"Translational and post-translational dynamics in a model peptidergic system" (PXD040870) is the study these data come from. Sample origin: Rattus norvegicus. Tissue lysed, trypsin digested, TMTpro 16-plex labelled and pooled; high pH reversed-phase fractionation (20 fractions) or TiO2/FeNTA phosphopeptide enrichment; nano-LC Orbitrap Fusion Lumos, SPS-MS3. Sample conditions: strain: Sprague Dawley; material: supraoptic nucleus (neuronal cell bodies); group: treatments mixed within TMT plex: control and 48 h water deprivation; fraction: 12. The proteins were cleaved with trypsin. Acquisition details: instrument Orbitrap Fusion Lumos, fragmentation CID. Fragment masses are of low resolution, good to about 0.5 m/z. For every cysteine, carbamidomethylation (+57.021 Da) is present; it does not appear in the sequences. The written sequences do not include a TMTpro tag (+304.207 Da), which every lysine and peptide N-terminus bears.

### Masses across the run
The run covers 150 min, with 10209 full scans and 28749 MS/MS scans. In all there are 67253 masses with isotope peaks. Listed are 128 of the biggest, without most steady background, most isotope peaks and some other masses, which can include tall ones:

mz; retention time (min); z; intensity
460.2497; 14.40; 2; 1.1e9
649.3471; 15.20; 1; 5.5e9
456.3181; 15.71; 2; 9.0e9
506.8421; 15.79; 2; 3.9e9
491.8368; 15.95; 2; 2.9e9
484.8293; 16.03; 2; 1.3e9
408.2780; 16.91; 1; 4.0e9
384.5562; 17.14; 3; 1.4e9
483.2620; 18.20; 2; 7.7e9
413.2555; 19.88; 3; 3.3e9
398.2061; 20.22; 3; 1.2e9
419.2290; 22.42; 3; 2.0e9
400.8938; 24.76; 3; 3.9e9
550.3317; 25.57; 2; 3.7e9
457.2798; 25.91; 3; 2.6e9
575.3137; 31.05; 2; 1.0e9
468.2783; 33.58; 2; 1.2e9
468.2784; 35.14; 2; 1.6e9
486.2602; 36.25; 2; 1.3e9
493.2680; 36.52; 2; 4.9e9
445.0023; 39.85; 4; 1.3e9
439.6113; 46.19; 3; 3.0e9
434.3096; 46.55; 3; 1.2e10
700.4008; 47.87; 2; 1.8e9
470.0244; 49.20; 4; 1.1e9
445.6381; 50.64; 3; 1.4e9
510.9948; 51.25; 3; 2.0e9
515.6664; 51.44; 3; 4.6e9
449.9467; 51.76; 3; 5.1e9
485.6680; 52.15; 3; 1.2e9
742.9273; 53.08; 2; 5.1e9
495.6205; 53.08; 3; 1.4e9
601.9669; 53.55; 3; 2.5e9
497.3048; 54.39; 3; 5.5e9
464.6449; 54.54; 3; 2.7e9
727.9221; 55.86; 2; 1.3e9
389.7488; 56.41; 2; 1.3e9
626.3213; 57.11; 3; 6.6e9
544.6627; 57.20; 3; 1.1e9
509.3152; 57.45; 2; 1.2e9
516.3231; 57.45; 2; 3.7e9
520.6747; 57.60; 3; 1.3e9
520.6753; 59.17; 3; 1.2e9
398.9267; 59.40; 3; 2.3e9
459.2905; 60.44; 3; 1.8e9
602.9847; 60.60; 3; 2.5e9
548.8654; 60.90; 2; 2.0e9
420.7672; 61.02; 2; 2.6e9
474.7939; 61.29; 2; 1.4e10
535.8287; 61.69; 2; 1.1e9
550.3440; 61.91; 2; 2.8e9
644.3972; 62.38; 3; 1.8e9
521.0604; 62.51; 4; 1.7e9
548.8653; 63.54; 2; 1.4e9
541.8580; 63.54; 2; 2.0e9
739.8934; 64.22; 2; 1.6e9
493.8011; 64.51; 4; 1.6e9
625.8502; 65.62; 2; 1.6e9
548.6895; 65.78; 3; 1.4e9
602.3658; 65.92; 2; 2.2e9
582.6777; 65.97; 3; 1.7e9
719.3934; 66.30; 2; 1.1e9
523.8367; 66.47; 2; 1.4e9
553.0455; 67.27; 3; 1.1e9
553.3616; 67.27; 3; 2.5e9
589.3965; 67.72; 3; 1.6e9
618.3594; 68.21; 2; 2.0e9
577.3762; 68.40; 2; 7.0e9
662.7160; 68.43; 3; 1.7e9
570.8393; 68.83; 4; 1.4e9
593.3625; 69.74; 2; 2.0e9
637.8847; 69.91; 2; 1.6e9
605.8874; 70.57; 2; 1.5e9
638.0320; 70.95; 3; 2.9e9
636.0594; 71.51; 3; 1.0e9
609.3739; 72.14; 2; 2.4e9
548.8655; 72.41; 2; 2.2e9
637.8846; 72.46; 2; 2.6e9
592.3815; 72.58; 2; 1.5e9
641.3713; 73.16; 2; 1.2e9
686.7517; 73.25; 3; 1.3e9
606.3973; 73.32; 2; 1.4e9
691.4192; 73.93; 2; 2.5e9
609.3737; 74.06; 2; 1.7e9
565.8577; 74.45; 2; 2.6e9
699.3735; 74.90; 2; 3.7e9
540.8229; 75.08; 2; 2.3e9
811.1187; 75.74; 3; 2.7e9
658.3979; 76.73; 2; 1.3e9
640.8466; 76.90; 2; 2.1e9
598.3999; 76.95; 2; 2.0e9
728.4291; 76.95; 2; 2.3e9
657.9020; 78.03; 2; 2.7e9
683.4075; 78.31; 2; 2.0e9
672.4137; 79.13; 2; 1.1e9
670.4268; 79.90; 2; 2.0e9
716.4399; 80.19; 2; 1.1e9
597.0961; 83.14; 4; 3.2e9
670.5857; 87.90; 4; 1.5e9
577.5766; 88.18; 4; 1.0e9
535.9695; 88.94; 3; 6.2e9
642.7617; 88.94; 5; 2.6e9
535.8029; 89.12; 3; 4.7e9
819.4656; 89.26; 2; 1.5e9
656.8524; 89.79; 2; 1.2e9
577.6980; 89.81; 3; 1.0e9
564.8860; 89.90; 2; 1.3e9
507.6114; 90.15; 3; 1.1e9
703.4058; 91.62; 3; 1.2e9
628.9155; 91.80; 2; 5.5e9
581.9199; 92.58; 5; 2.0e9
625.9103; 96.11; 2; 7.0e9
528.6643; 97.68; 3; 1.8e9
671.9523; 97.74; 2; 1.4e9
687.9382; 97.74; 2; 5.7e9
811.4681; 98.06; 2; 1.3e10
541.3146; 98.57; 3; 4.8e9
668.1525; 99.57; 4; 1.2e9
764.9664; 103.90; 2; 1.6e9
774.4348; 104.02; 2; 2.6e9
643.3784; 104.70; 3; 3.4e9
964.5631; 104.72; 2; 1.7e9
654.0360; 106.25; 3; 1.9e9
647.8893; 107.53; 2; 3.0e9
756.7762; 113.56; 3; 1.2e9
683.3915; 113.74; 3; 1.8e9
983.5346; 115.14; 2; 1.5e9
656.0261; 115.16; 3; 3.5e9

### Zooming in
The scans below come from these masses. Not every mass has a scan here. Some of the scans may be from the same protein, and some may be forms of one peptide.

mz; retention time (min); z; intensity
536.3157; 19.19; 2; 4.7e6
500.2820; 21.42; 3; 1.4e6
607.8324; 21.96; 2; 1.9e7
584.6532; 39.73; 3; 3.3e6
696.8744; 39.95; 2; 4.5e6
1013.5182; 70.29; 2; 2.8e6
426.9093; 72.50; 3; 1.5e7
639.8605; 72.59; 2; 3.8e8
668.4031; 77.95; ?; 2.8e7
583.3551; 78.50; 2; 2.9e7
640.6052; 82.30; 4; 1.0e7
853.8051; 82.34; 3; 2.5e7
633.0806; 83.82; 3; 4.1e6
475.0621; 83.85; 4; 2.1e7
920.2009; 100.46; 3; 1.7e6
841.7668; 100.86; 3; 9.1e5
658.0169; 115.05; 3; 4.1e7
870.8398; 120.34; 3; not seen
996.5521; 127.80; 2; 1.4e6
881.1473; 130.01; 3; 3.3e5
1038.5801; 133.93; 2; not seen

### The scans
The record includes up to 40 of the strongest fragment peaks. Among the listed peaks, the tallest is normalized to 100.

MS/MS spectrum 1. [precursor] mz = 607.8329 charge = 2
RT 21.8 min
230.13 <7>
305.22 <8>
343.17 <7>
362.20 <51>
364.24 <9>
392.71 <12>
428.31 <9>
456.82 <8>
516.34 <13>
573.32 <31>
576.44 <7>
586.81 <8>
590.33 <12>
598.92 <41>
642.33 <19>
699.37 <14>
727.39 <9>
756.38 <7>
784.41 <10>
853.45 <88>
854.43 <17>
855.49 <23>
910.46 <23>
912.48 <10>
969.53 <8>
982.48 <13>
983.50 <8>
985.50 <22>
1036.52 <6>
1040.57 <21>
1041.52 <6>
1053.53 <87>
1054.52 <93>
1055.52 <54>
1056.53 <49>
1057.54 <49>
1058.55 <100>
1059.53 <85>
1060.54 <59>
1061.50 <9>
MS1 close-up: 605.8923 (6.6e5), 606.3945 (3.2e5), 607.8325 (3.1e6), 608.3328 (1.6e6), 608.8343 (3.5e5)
Shortlist: {"GPGGPGGAGGAR": "99%"}
Source protein: Neurogranin (Nrgn, Q04940)
Annotated peaks:
mz,ion
343.17,y4-NH3+
362.20,b1+
516.34,b3+
573.32,b4+
598.92,prec-H2O++
642.33,y8+
699.37,y9+
727.39,b6+
756.38,y10+
784.41,b7+
853.45,y11+
854.43,y11+ M+1
855.49,b8+
912.48,b9+
969.53,b10+
1040.57,b11+
1041.52,b11+ M+1

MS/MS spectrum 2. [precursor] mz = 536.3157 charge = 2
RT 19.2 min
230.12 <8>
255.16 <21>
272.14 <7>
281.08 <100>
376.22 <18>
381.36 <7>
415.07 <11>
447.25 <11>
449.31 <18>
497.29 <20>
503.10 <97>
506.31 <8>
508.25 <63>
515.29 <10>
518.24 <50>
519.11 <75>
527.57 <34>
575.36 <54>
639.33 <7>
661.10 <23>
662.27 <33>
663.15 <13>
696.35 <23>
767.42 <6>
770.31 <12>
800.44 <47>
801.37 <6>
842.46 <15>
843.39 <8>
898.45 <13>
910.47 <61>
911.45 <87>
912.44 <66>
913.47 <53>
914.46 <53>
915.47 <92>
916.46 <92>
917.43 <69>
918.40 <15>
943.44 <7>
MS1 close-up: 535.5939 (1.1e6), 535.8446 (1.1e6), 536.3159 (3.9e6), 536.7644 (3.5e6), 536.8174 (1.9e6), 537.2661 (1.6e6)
Shortlist: {"AAQPQPR": "90%"}
Source protein: RNA binding motif protein 6 (Rbm6, A0A8I6A326)
Annotated peaks:
mz,ion
255.16,y2-NH3+
272.14,y2+
376.22,b1+
447.25,b2+
497.29,y4+
527.57,prec-H2O++
575.36,b3+
696.35,y6+
800.44,b5+
801.37,b5+ M+1

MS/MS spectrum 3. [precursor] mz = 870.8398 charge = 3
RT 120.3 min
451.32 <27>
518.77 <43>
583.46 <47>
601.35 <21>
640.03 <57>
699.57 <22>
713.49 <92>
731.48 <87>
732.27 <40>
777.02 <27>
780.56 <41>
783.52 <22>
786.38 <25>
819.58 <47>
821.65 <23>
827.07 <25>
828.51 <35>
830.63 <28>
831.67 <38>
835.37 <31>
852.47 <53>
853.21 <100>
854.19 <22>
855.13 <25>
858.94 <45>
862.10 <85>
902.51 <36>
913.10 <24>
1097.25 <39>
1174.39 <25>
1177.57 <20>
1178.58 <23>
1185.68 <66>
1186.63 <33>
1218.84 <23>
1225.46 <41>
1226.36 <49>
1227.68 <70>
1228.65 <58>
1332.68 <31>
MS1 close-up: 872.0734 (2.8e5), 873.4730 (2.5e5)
Shortlist: {"IAKDEIFPADLVLLSSDR": "90%"}
Source protein: Phospholipid-transporting ATPase (Atp11b, A0A8I6ATU1)
Annotated peaks:
mz,ion
518.77,b4++
583.46,b5++
640.03,b6++
713.49,b7++
855.13,b10++
902.51,y8+
1097.25,y17++
1185.68,y11+
1186.63,y11+ M+1
1218.84,b17++
1332.68,y12+

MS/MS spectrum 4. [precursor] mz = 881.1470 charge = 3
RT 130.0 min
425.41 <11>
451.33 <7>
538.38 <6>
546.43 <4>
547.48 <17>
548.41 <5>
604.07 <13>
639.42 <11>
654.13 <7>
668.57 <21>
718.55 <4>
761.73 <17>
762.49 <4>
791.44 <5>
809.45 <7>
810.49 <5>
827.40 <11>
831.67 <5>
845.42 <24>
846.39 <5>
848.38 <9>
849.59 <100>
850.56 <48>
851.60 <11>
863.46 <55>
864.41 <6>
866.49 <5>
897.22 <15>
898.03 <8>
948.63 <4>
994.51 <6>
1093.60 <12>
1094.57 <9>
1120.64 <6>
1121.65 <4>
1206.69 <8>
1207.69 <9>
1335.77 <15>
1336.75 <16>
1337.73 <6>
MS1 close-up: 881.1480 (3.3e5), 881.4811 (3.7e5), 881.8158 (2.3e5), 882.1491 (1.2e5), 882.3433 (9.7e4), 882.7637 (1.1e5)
Shortlist: {"LMEGMQVLEWN(+0.98)GVPLTSK": "95%"}
Source protein: Protein piccolo (Pclo, Q9JKS6)
Annotated peaks:
mz,ion
425.41,y5++
451.33,y1+
538.38,y2+
547.48,b7++
604.07,b8++
639.42,y3+
654.13,y9++
668.57,b9++
718.55,y10++
761.73,b10++
831.67,y5-H2O+
848.38,b5-H2O+
849.59,y5+
850.56,y5+ M+1
866.49,b5+
897.22,b13++
948.63,y6+
994.51,b6+
1093.60,b7+
1094.57,b7+ M+1
1120.64,y8+
1121.65,y8+ M+1
1206.69,b8+
1335.77,b9+
1336.75,b9+ M+1

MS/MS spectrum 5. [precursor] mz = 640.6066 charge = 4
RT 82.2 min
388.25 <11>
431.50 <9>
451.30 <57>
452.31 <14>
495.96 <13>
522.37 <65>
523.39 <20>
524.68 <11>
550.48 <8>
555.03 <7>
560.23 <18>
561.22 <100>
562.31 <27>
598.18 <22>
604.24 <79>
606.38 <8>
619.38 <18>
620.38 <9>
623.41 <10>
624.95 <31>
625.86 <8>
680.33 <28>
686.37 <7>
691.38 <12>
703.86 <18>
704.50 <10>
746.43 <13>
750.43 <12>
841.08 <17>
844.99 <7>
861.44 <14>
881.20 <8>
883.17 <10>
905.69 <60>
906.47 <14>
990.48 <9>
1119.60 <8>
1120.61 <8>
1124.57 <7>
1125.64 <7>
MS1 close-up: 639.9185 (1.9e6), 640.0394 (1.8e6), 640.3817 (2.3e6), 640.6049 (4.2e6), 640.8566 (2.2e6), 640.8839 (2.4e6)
Shortlist: {"QAELDEEEKEIDAK": "99%"}
Source protein: Protein piccolo (Pclo, Q9JKS6) (or a close relative)
Annotated peaks:
mz,ion
451.30,y1+
452.31,y1+ M+1
522.37,y2+
523.39,y2+ M+1
560.23,b7++
619.38,y3-H2O+
624.95,b8++
686.37,y12+++
746.43,b4+
750.43,y4+
841.08,b9++ or y9-H2O++
861.44,b5+
905.69,b10++
990.48,b6+
1119.60,b7+

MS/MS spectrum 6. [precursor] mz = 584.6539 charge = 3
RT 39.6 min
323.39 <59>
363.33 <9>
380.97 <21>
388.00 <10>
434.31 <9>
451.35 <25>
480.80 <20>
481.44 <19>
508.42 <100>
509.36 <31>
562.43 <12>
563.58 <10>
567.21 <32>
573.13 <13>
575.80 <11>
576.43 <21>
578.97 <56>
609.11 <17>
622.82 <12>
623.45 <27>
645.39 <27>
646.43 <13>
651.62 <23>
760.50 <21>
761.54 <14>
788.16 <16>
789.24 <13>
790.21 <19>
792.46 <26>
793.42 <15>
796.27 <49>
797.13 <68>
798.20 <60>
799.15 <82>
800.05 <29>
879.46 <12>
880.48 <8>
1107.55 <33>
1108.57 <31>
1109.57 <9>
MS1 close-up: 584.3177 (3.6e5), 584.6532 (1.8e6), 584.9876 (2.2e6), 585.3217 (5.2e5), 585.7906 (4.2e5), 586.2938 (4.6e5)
Shortlist: {"EQTESIDHGK": "99%"}
Source protein: Protein piccolo (Pclo, Q9JKS6)
Annotated peaks:
mz,ion
323.39,y3++
380.97,y4++
434.31,b1+
451.35,y1+
480.80,y6++
508.42,y2+
509.36,y2+ M+1
562.43,b2+
578.97,prec-H2O+++
622.82,b8++
645.39,y3+
646.43,y3+ M+1
760.50,y4+
792.46,b4+
793.42,b4+ M+1
879.46,b5+
880.48,b5+ M+1
1107.55,b7+

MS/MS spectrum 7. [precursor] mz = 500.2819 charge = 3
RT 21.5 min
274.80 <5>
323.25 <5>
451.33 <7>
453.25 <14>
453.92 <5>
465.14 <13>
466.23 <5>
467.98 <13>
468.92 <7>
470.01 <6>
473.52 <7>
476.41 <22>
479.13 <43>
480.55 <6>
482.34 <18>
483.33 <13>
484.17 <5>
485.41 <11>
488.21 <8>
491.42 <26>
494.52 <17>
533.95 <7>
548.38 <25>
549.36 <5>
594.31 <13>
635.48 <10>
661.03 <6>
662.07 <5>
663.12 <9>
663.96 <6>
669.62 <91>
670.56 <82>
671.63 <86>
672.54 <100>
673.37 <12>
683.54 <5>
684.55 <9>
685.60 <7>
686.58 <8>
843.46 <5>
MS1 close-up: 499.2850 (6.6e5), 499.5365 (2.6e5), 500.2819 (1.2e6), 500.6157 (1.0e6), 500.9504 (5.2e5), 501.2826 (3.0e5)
Shortlist: {"CENSRPK": "50%"}
Source protein: Megakaryocyte-associated tyrosine-protein kinase (Matk, P41243), if the peptide is right
Annotated peaks:
mz,ion
274.80,y2++
451.33,y1+
453.25,y5++
465.14,b1+
466.23,b1+ M+1
476.41,b5++
494.52,prec-H2O+++
548.38,y2+
549.36,y2+ M+1
594.31,b2+
686.58,y3-H2O+

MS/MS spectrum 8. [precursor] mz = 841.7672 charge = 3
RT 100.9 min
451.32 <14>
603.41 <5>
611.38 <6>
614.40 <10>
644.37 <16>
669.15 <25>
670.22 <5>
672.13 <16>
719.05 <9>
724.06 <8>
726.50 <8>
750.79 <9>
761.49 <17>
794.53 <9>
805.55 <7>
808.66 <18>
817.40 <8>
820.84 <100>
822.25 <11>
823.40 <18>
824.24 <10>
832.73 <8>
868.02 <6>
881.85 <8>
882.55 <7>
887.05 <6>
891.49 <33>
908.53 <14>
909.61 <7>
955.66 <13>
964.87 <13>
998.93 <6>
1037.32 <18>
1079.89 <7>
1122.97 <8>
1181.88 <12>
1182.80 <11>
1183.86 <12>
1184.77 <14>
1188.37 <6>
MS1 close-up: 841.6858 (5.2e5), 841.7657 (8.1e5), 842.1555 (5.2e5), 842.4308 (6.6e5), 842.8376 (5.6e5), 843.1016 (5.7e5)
Shortlist: {"PSMSDTNLAEAGHFFYK": "90%"}
Source protein: a variant or close relative of Protein piccolo (Pclo, Q9JKS6)
Annotated peaks:
mz,ion
451.32,y1+
611.38,b9++
614.40,y2+
761.49,y3+
808.66,b13++
881.85,b14++
891.49,y4-NH3+
908.53,y4+
909.61,y4+ M+1
955.66,b15++

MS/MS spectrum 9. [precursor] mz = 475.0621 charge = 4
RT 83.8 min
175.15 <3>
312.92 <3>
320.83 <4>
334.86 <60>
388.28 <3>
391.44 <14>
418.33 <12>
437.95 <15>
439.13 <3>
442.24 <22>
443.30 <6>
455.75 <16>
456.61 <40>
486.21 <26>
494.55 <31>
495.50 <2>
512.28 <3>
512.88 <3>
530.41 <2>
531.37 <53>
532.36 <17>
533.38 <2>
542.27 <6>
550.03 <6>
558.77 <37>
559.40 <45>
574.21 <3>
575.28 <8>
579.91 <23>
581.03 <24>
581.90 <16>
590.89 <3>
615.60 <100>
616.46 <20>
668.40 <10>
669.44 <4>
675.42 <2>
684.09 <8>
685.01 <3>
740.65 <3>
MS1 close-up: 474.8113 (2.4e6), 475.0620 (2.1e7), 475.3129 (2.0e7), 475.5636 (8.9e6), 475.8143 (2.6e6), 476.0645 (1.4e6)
Shortlist: {"LIHLEIKPAVR": "99%"}
Source protein: Dual specificity mitogen-activated protein kinase kinase 2 (Map2k2, P36506)
Annotated peaks:
mz,ion
175.15,y1+
334.86,b3++
391.44,b4++
418.33,b1+
437.95,y5++
442.24,y4+
443.30,y4+ M+1
455.75,b5++
456.61,y9+++
486.21,b7+++
494.55,y6++
512.28,b6++
531.37,b2+
532.36,b2+ M+1
558.77,y7++
575.28,b10+++
615.60,y8++
668.40,b3+
669.44,b3+ M+1
684.09,y9++
740.65,y10++

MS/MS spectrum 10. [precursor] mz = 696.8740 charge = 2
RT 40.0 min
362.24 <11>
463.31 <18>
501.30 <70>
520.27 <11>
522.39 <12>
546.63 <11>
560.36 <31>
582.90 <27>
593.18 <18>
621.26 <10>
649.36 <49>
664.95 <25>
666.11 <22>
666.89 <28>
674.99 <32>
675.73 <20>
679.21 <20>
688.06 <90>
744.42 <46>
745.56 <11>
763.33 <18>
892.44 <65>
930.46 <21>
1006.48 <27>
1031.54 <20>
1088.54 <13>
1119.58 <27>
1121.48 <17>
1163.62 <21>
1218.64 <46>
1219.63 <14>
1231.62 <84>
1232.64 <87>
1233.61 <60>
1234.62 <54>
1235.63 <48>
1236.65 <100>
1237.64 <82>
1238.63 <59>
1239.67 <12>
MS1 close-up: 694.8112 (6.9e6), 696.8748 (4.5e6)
Shortlist: {"GTGENENLVR": "99%"}
Source protein: PHD finger protein 14 (Phf14, A0A8I6ASZ4)
Annotated peaks:
mz,ion
362.24,b1+
463.31,b2+
501.30,y4+
520.27,b3+
621.26,a4+
649.36,b4+
688.06,prec-H2O++
744.42,y6+
745.56,y6+ M+1
763.33,b5+
892.44,b6+
930.46,y8+
1006.48,b7+
1031.54,y9+
1119.58,b8+
1218.64,b9+
1219.63,b9+ M+1

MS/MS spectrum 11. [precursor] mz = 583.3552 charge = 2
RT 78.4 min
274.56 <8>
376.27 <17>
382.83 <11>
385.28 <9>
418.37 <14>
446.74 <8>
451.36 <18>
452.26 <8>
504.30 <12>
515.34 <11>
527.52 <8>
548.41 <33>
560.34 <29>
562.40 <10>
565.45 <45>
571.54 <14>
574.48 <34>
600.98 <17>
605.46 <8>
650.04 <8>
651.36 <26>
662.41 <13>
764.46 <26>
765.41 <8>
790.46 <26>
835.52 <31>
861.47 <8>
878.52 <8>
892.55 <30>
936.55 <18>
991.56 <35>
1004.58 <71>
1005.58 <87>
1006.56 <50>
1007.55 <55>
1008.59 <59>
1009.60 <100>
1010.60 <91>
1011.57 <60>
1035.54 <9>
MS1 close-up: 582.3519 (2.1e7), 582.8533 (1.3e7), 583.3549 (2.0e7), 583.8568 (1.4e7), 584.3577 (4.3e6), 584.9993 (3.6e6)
Shortlist: {"AQFLAGVR": "99%"}
Source protein: Acetylcholinesterase (Ache, P37136)
Annotated peaks:
mz,ion
376.27,b1+
385.28,y4-NH3+
504.30,b2+
515.34,y5+
574.48,prec-H2O++
651.36,b3+
662.41,y6+
764.46,b4+
765.41,b4+ M+1
790.46,y7+
835.52,b5+
892.55,b6+
991.56,b7+

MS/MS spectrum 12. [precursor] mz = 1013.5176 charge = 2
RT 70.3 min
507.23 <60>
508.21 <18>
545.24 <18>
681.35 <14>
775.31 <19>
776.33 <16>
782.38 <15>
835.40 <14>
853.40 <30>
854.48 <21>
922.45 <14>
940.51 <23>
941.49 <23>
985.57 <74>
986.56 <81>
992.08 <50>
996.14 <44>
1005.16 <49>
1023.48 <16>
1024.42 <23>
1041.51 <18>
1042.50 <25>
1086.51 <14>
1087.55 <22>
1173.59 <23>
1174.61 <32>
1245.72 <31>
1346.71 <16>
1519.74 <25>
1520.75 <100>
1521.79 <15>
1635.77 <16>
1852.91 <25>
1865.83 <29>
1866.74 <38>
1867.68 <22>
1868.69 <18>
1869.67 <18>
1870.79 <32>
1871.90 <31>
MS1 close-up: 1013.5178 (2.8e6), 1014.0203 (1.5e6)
Shortlist: {"SDSSTASTPITEQIER": "99%"}
Source protein: Drebrin (Dbn1, Q07266)
Annotated peaks:
mz,ion
507.23,b2+
508.21,b2+ M+1
545.24,y4+
681.35,b4+
775.31,y6+
782.38,b5+
835.40,b6-H2O+
853.40,b6+
922.45,b7-H2O+
940.51,b7+
985.57,y8+
1023.48,b8-H2O+
1041.51,b8+
1086.51,y9+
1173.59,y10+
1519.74,y14+

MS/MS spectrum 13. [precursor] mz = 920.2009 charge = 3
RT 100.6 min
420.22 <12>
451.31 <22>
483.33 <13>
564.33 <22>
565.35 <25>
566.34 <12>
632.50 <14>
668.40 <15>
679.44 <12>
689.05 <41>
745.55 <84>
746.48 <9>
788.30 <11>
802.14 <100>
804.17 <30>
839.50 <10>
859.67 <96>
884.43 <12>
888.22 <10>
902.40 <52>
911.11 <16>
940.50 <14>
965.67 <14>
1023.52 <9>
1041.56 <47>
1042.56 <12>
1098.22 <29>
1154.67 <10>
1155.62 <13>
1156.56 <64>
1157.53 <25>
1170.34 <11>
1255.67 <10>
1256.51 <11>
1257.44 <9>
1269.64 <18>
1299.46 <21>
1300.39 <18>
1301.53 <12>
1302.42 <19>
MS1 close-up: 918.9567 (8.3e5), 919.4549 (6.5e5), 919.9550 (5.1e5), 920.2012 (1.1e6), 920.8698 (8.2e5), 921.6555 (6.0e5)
Shortlist: {"DLKPSNLLLN(+0.98)TTCDLK": "50%", "DLKPSNLLIN(+0.98)TTCDLK": "50%"}
I/L variants: identical fragment masses.
Source protein: Mitogen-activated protein kinase 1 (Mapk1, P63086) (or a close relative)
Annotated peaks (first sequence):
mz,ion
420.22,b1+
451.31,y1+
483.33,b3++
564.33,y2+
632.50,b6++
679.44,y3+
689.05,b7++
745.55,b8++
802.14,b9++
839.50,y4+
859.67,b10++
940.50,y5+
965.67,b3+
1023.52,y6-H2O+
1041.56,y6+
1042.56,y6+ M+1
1098.22,b14++
1154.67,b15++
1156.56,y7+
1157.53,y7+ M+1
1170.34,y15++
1269.64,y8+

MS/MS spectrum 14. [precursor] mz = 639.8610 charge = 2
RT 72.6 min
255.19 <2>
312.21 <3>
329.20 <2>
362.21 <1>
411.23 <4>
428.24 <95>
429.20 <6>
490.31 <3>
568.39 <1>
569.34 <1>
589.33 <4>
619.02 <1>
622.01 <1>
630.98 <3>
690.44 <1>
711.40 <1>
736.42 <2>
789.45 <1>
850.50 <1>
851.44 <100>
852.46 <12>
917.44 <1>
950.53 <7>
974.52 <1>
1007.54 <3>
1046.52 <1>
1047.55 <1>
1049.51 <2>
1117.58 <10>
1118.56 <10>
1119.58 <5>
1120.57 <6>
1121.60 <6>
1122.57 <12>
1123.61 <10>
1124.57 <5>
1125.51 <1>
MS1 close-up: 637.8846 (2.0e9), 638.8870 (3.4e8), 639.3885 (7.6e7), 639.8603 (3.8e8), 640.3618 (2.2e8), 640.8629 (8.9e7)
Shortlist: {"GQVFDVGPR": "99%"}
Source protein: Mitogen-activated protein kinase 1 (Mapk1, P63086)
Annotated peaks:
mz,ion
255.19,y2-NH3+
312.21,y3-NH3+
329.20,y3+
362.21,b1+
411.23,y4-NH3+
428.24,y4+
429.20,y4+ M+1
490.31,b2+
589.33,b3+
630.98,prec-H2O++
736.42,b4+
851.44,b5+
852.46,b5+ M+1
950.53,b6+
1007.54,b7+

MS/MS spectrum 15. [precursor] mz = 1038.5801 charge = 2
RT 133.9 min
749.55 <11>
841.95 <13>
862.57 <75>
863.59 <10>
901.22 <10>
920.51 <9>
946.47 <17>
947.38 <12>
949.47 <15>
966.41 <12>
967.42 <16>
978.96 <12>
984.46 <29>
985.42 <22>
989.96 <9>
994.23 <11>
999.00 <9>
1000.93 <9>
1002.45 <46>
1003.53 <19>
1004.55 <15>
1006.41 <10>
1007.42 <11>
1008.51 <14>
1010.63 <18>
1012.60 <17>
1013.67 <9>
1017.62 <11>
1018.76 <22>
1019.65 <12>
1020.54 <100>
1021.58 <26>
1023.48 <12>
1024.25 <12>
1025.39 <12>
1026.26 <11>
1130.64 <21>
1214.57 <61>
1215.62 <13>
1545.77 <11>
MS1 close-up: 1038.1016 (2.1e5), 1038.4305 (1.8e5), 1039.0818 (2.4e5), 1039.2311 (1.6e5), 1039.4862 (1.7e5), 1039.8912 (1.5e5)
Shortlist: {"IIFALPGNPVSAVVTCN": "75%"}
Source protein: Gephyrin (Gphn, Q03555), if the peptide is right
Annotated peaks:
mz,ion
749.55,b4+
862.57,b5+
863.59,b5+ M+1
946.47,y9+
947.38,y9+ M+1
1130.64,b8+
1214.57,y12+
1215.62,y12+ M+1
1545.77,y15+

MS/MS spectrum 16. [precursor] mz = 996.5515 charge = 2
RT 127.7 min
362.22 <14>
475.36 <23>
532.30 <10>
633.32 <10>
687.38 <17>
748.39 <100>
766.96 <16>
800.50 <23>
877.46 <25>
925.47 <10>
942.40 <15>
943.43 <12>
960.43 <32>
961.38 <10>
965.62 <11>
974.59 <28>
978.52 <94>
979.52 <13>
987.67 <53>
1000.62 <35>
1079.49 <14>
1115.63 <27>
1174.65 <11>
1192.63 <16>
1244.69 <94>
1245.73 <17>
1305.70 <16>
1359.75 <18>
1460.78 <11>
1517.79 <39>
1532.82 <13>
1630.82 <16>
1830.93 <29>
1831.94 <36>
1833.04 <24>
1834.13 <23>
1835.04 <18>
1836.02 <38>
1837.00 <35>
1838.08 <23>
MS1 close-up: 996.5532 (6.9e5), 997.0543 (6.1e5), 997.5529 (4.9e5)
Shortlist: {"GLGTDEDSILNLLTAR": "99%"}
Source protein: Annexin A5 (Anxa5, P14668)
Annotated peaks:
mz,ion
362.22,b1+
475.36,b2+
532.30,b3+
633.32,b4+
687.38,y6+
748.39,b5+
800.50,y7+
877.46,b6+
974.59,b7-H2O+
987.67,prec-H2O++
1000.62,y9+
1079.49,b8+
1115.63,y10+
1174.65,b9-H2O+
1192.63,b9+
1244.69,y11+
1245.73,y11+ M+1
1305.70,b10+
1359.75,y12+
1460.78,y13+
1517.79,y14+
1532.82,b12+
1630.82,y15+

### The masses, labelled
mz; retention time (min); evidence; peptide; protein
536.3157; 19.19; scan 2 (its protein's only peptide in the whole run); AAQPQPR; Rbm6 (rests on one peptide)
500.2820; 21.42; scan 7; CENSRPK (uncertain); Matk, if the peptide is right
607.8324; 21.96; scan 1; GPGGPGGAGGAR; Nrgn
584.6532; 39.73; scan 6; EQTESIDHGK; Pclo
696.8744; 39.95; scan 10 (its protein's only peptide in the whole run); GTGENENLVR; Phf14 (rests on one peptide)
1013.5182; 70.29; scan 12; SDSSTASTPITEQIER; Dbn1
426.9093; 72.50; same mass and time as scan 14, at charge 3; GQVFDVGPR; Mapk1
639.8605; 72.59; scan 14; GQVFDVGPR; Mapk1
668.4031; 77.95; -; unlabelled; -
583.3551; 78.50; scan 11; AQFLAGVR; Ache
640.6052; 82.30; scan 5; QAELDEEEKEIDAK; Pclo (or a close relative)
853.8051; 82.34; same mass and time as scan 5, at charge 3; QAELDEEEKEIDAK; Pclo (or a close relative)
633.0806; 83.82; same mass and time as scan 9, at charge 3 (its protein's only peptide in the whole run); LIHLEIKPAVR; Map2k2 (rests on one peptide)
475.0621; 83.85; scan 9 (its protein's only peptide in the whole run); LIHLEIKPAVR; Map2k2 (rests on one peptide)
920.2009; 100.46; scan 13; DLKPSNLLLN(+0.98)TTCDLK (I or L uncertain); Mapk1 (or a close relative)
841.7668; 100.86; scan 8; PSMSDTNLAEAGHFFYK; a variant or close relative of Pclo
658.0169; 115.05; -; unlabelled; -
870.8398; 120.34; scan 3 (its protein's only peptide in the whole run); IAKDEIFPADLVLLSSDR; Atp11b (rests on one peptide)
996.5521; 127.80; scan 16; GLGTDEDSILNLLTAR; Anxa5
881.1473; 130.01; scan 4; LMEGMQVLEWN(+0.98)GVPLTSK; Pclo
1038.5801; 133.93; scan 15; IIFALPGNPVSAVVTCN (uncertain); Gphn, if the peptide is right

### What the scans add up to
- Scans 4, 5, 6 and 8: 4 peptides of Protein piccolo (Pclo, Q9JKS6) or of its close relatives.
- Scans 13 and 14: 2 peptides of Mitogen-activated protein kinase 1 (Mapk1, P63086). These scans cover residues 14-22 and 147-162 of its 358 residues. 1 of the peptides could also come from a close relative.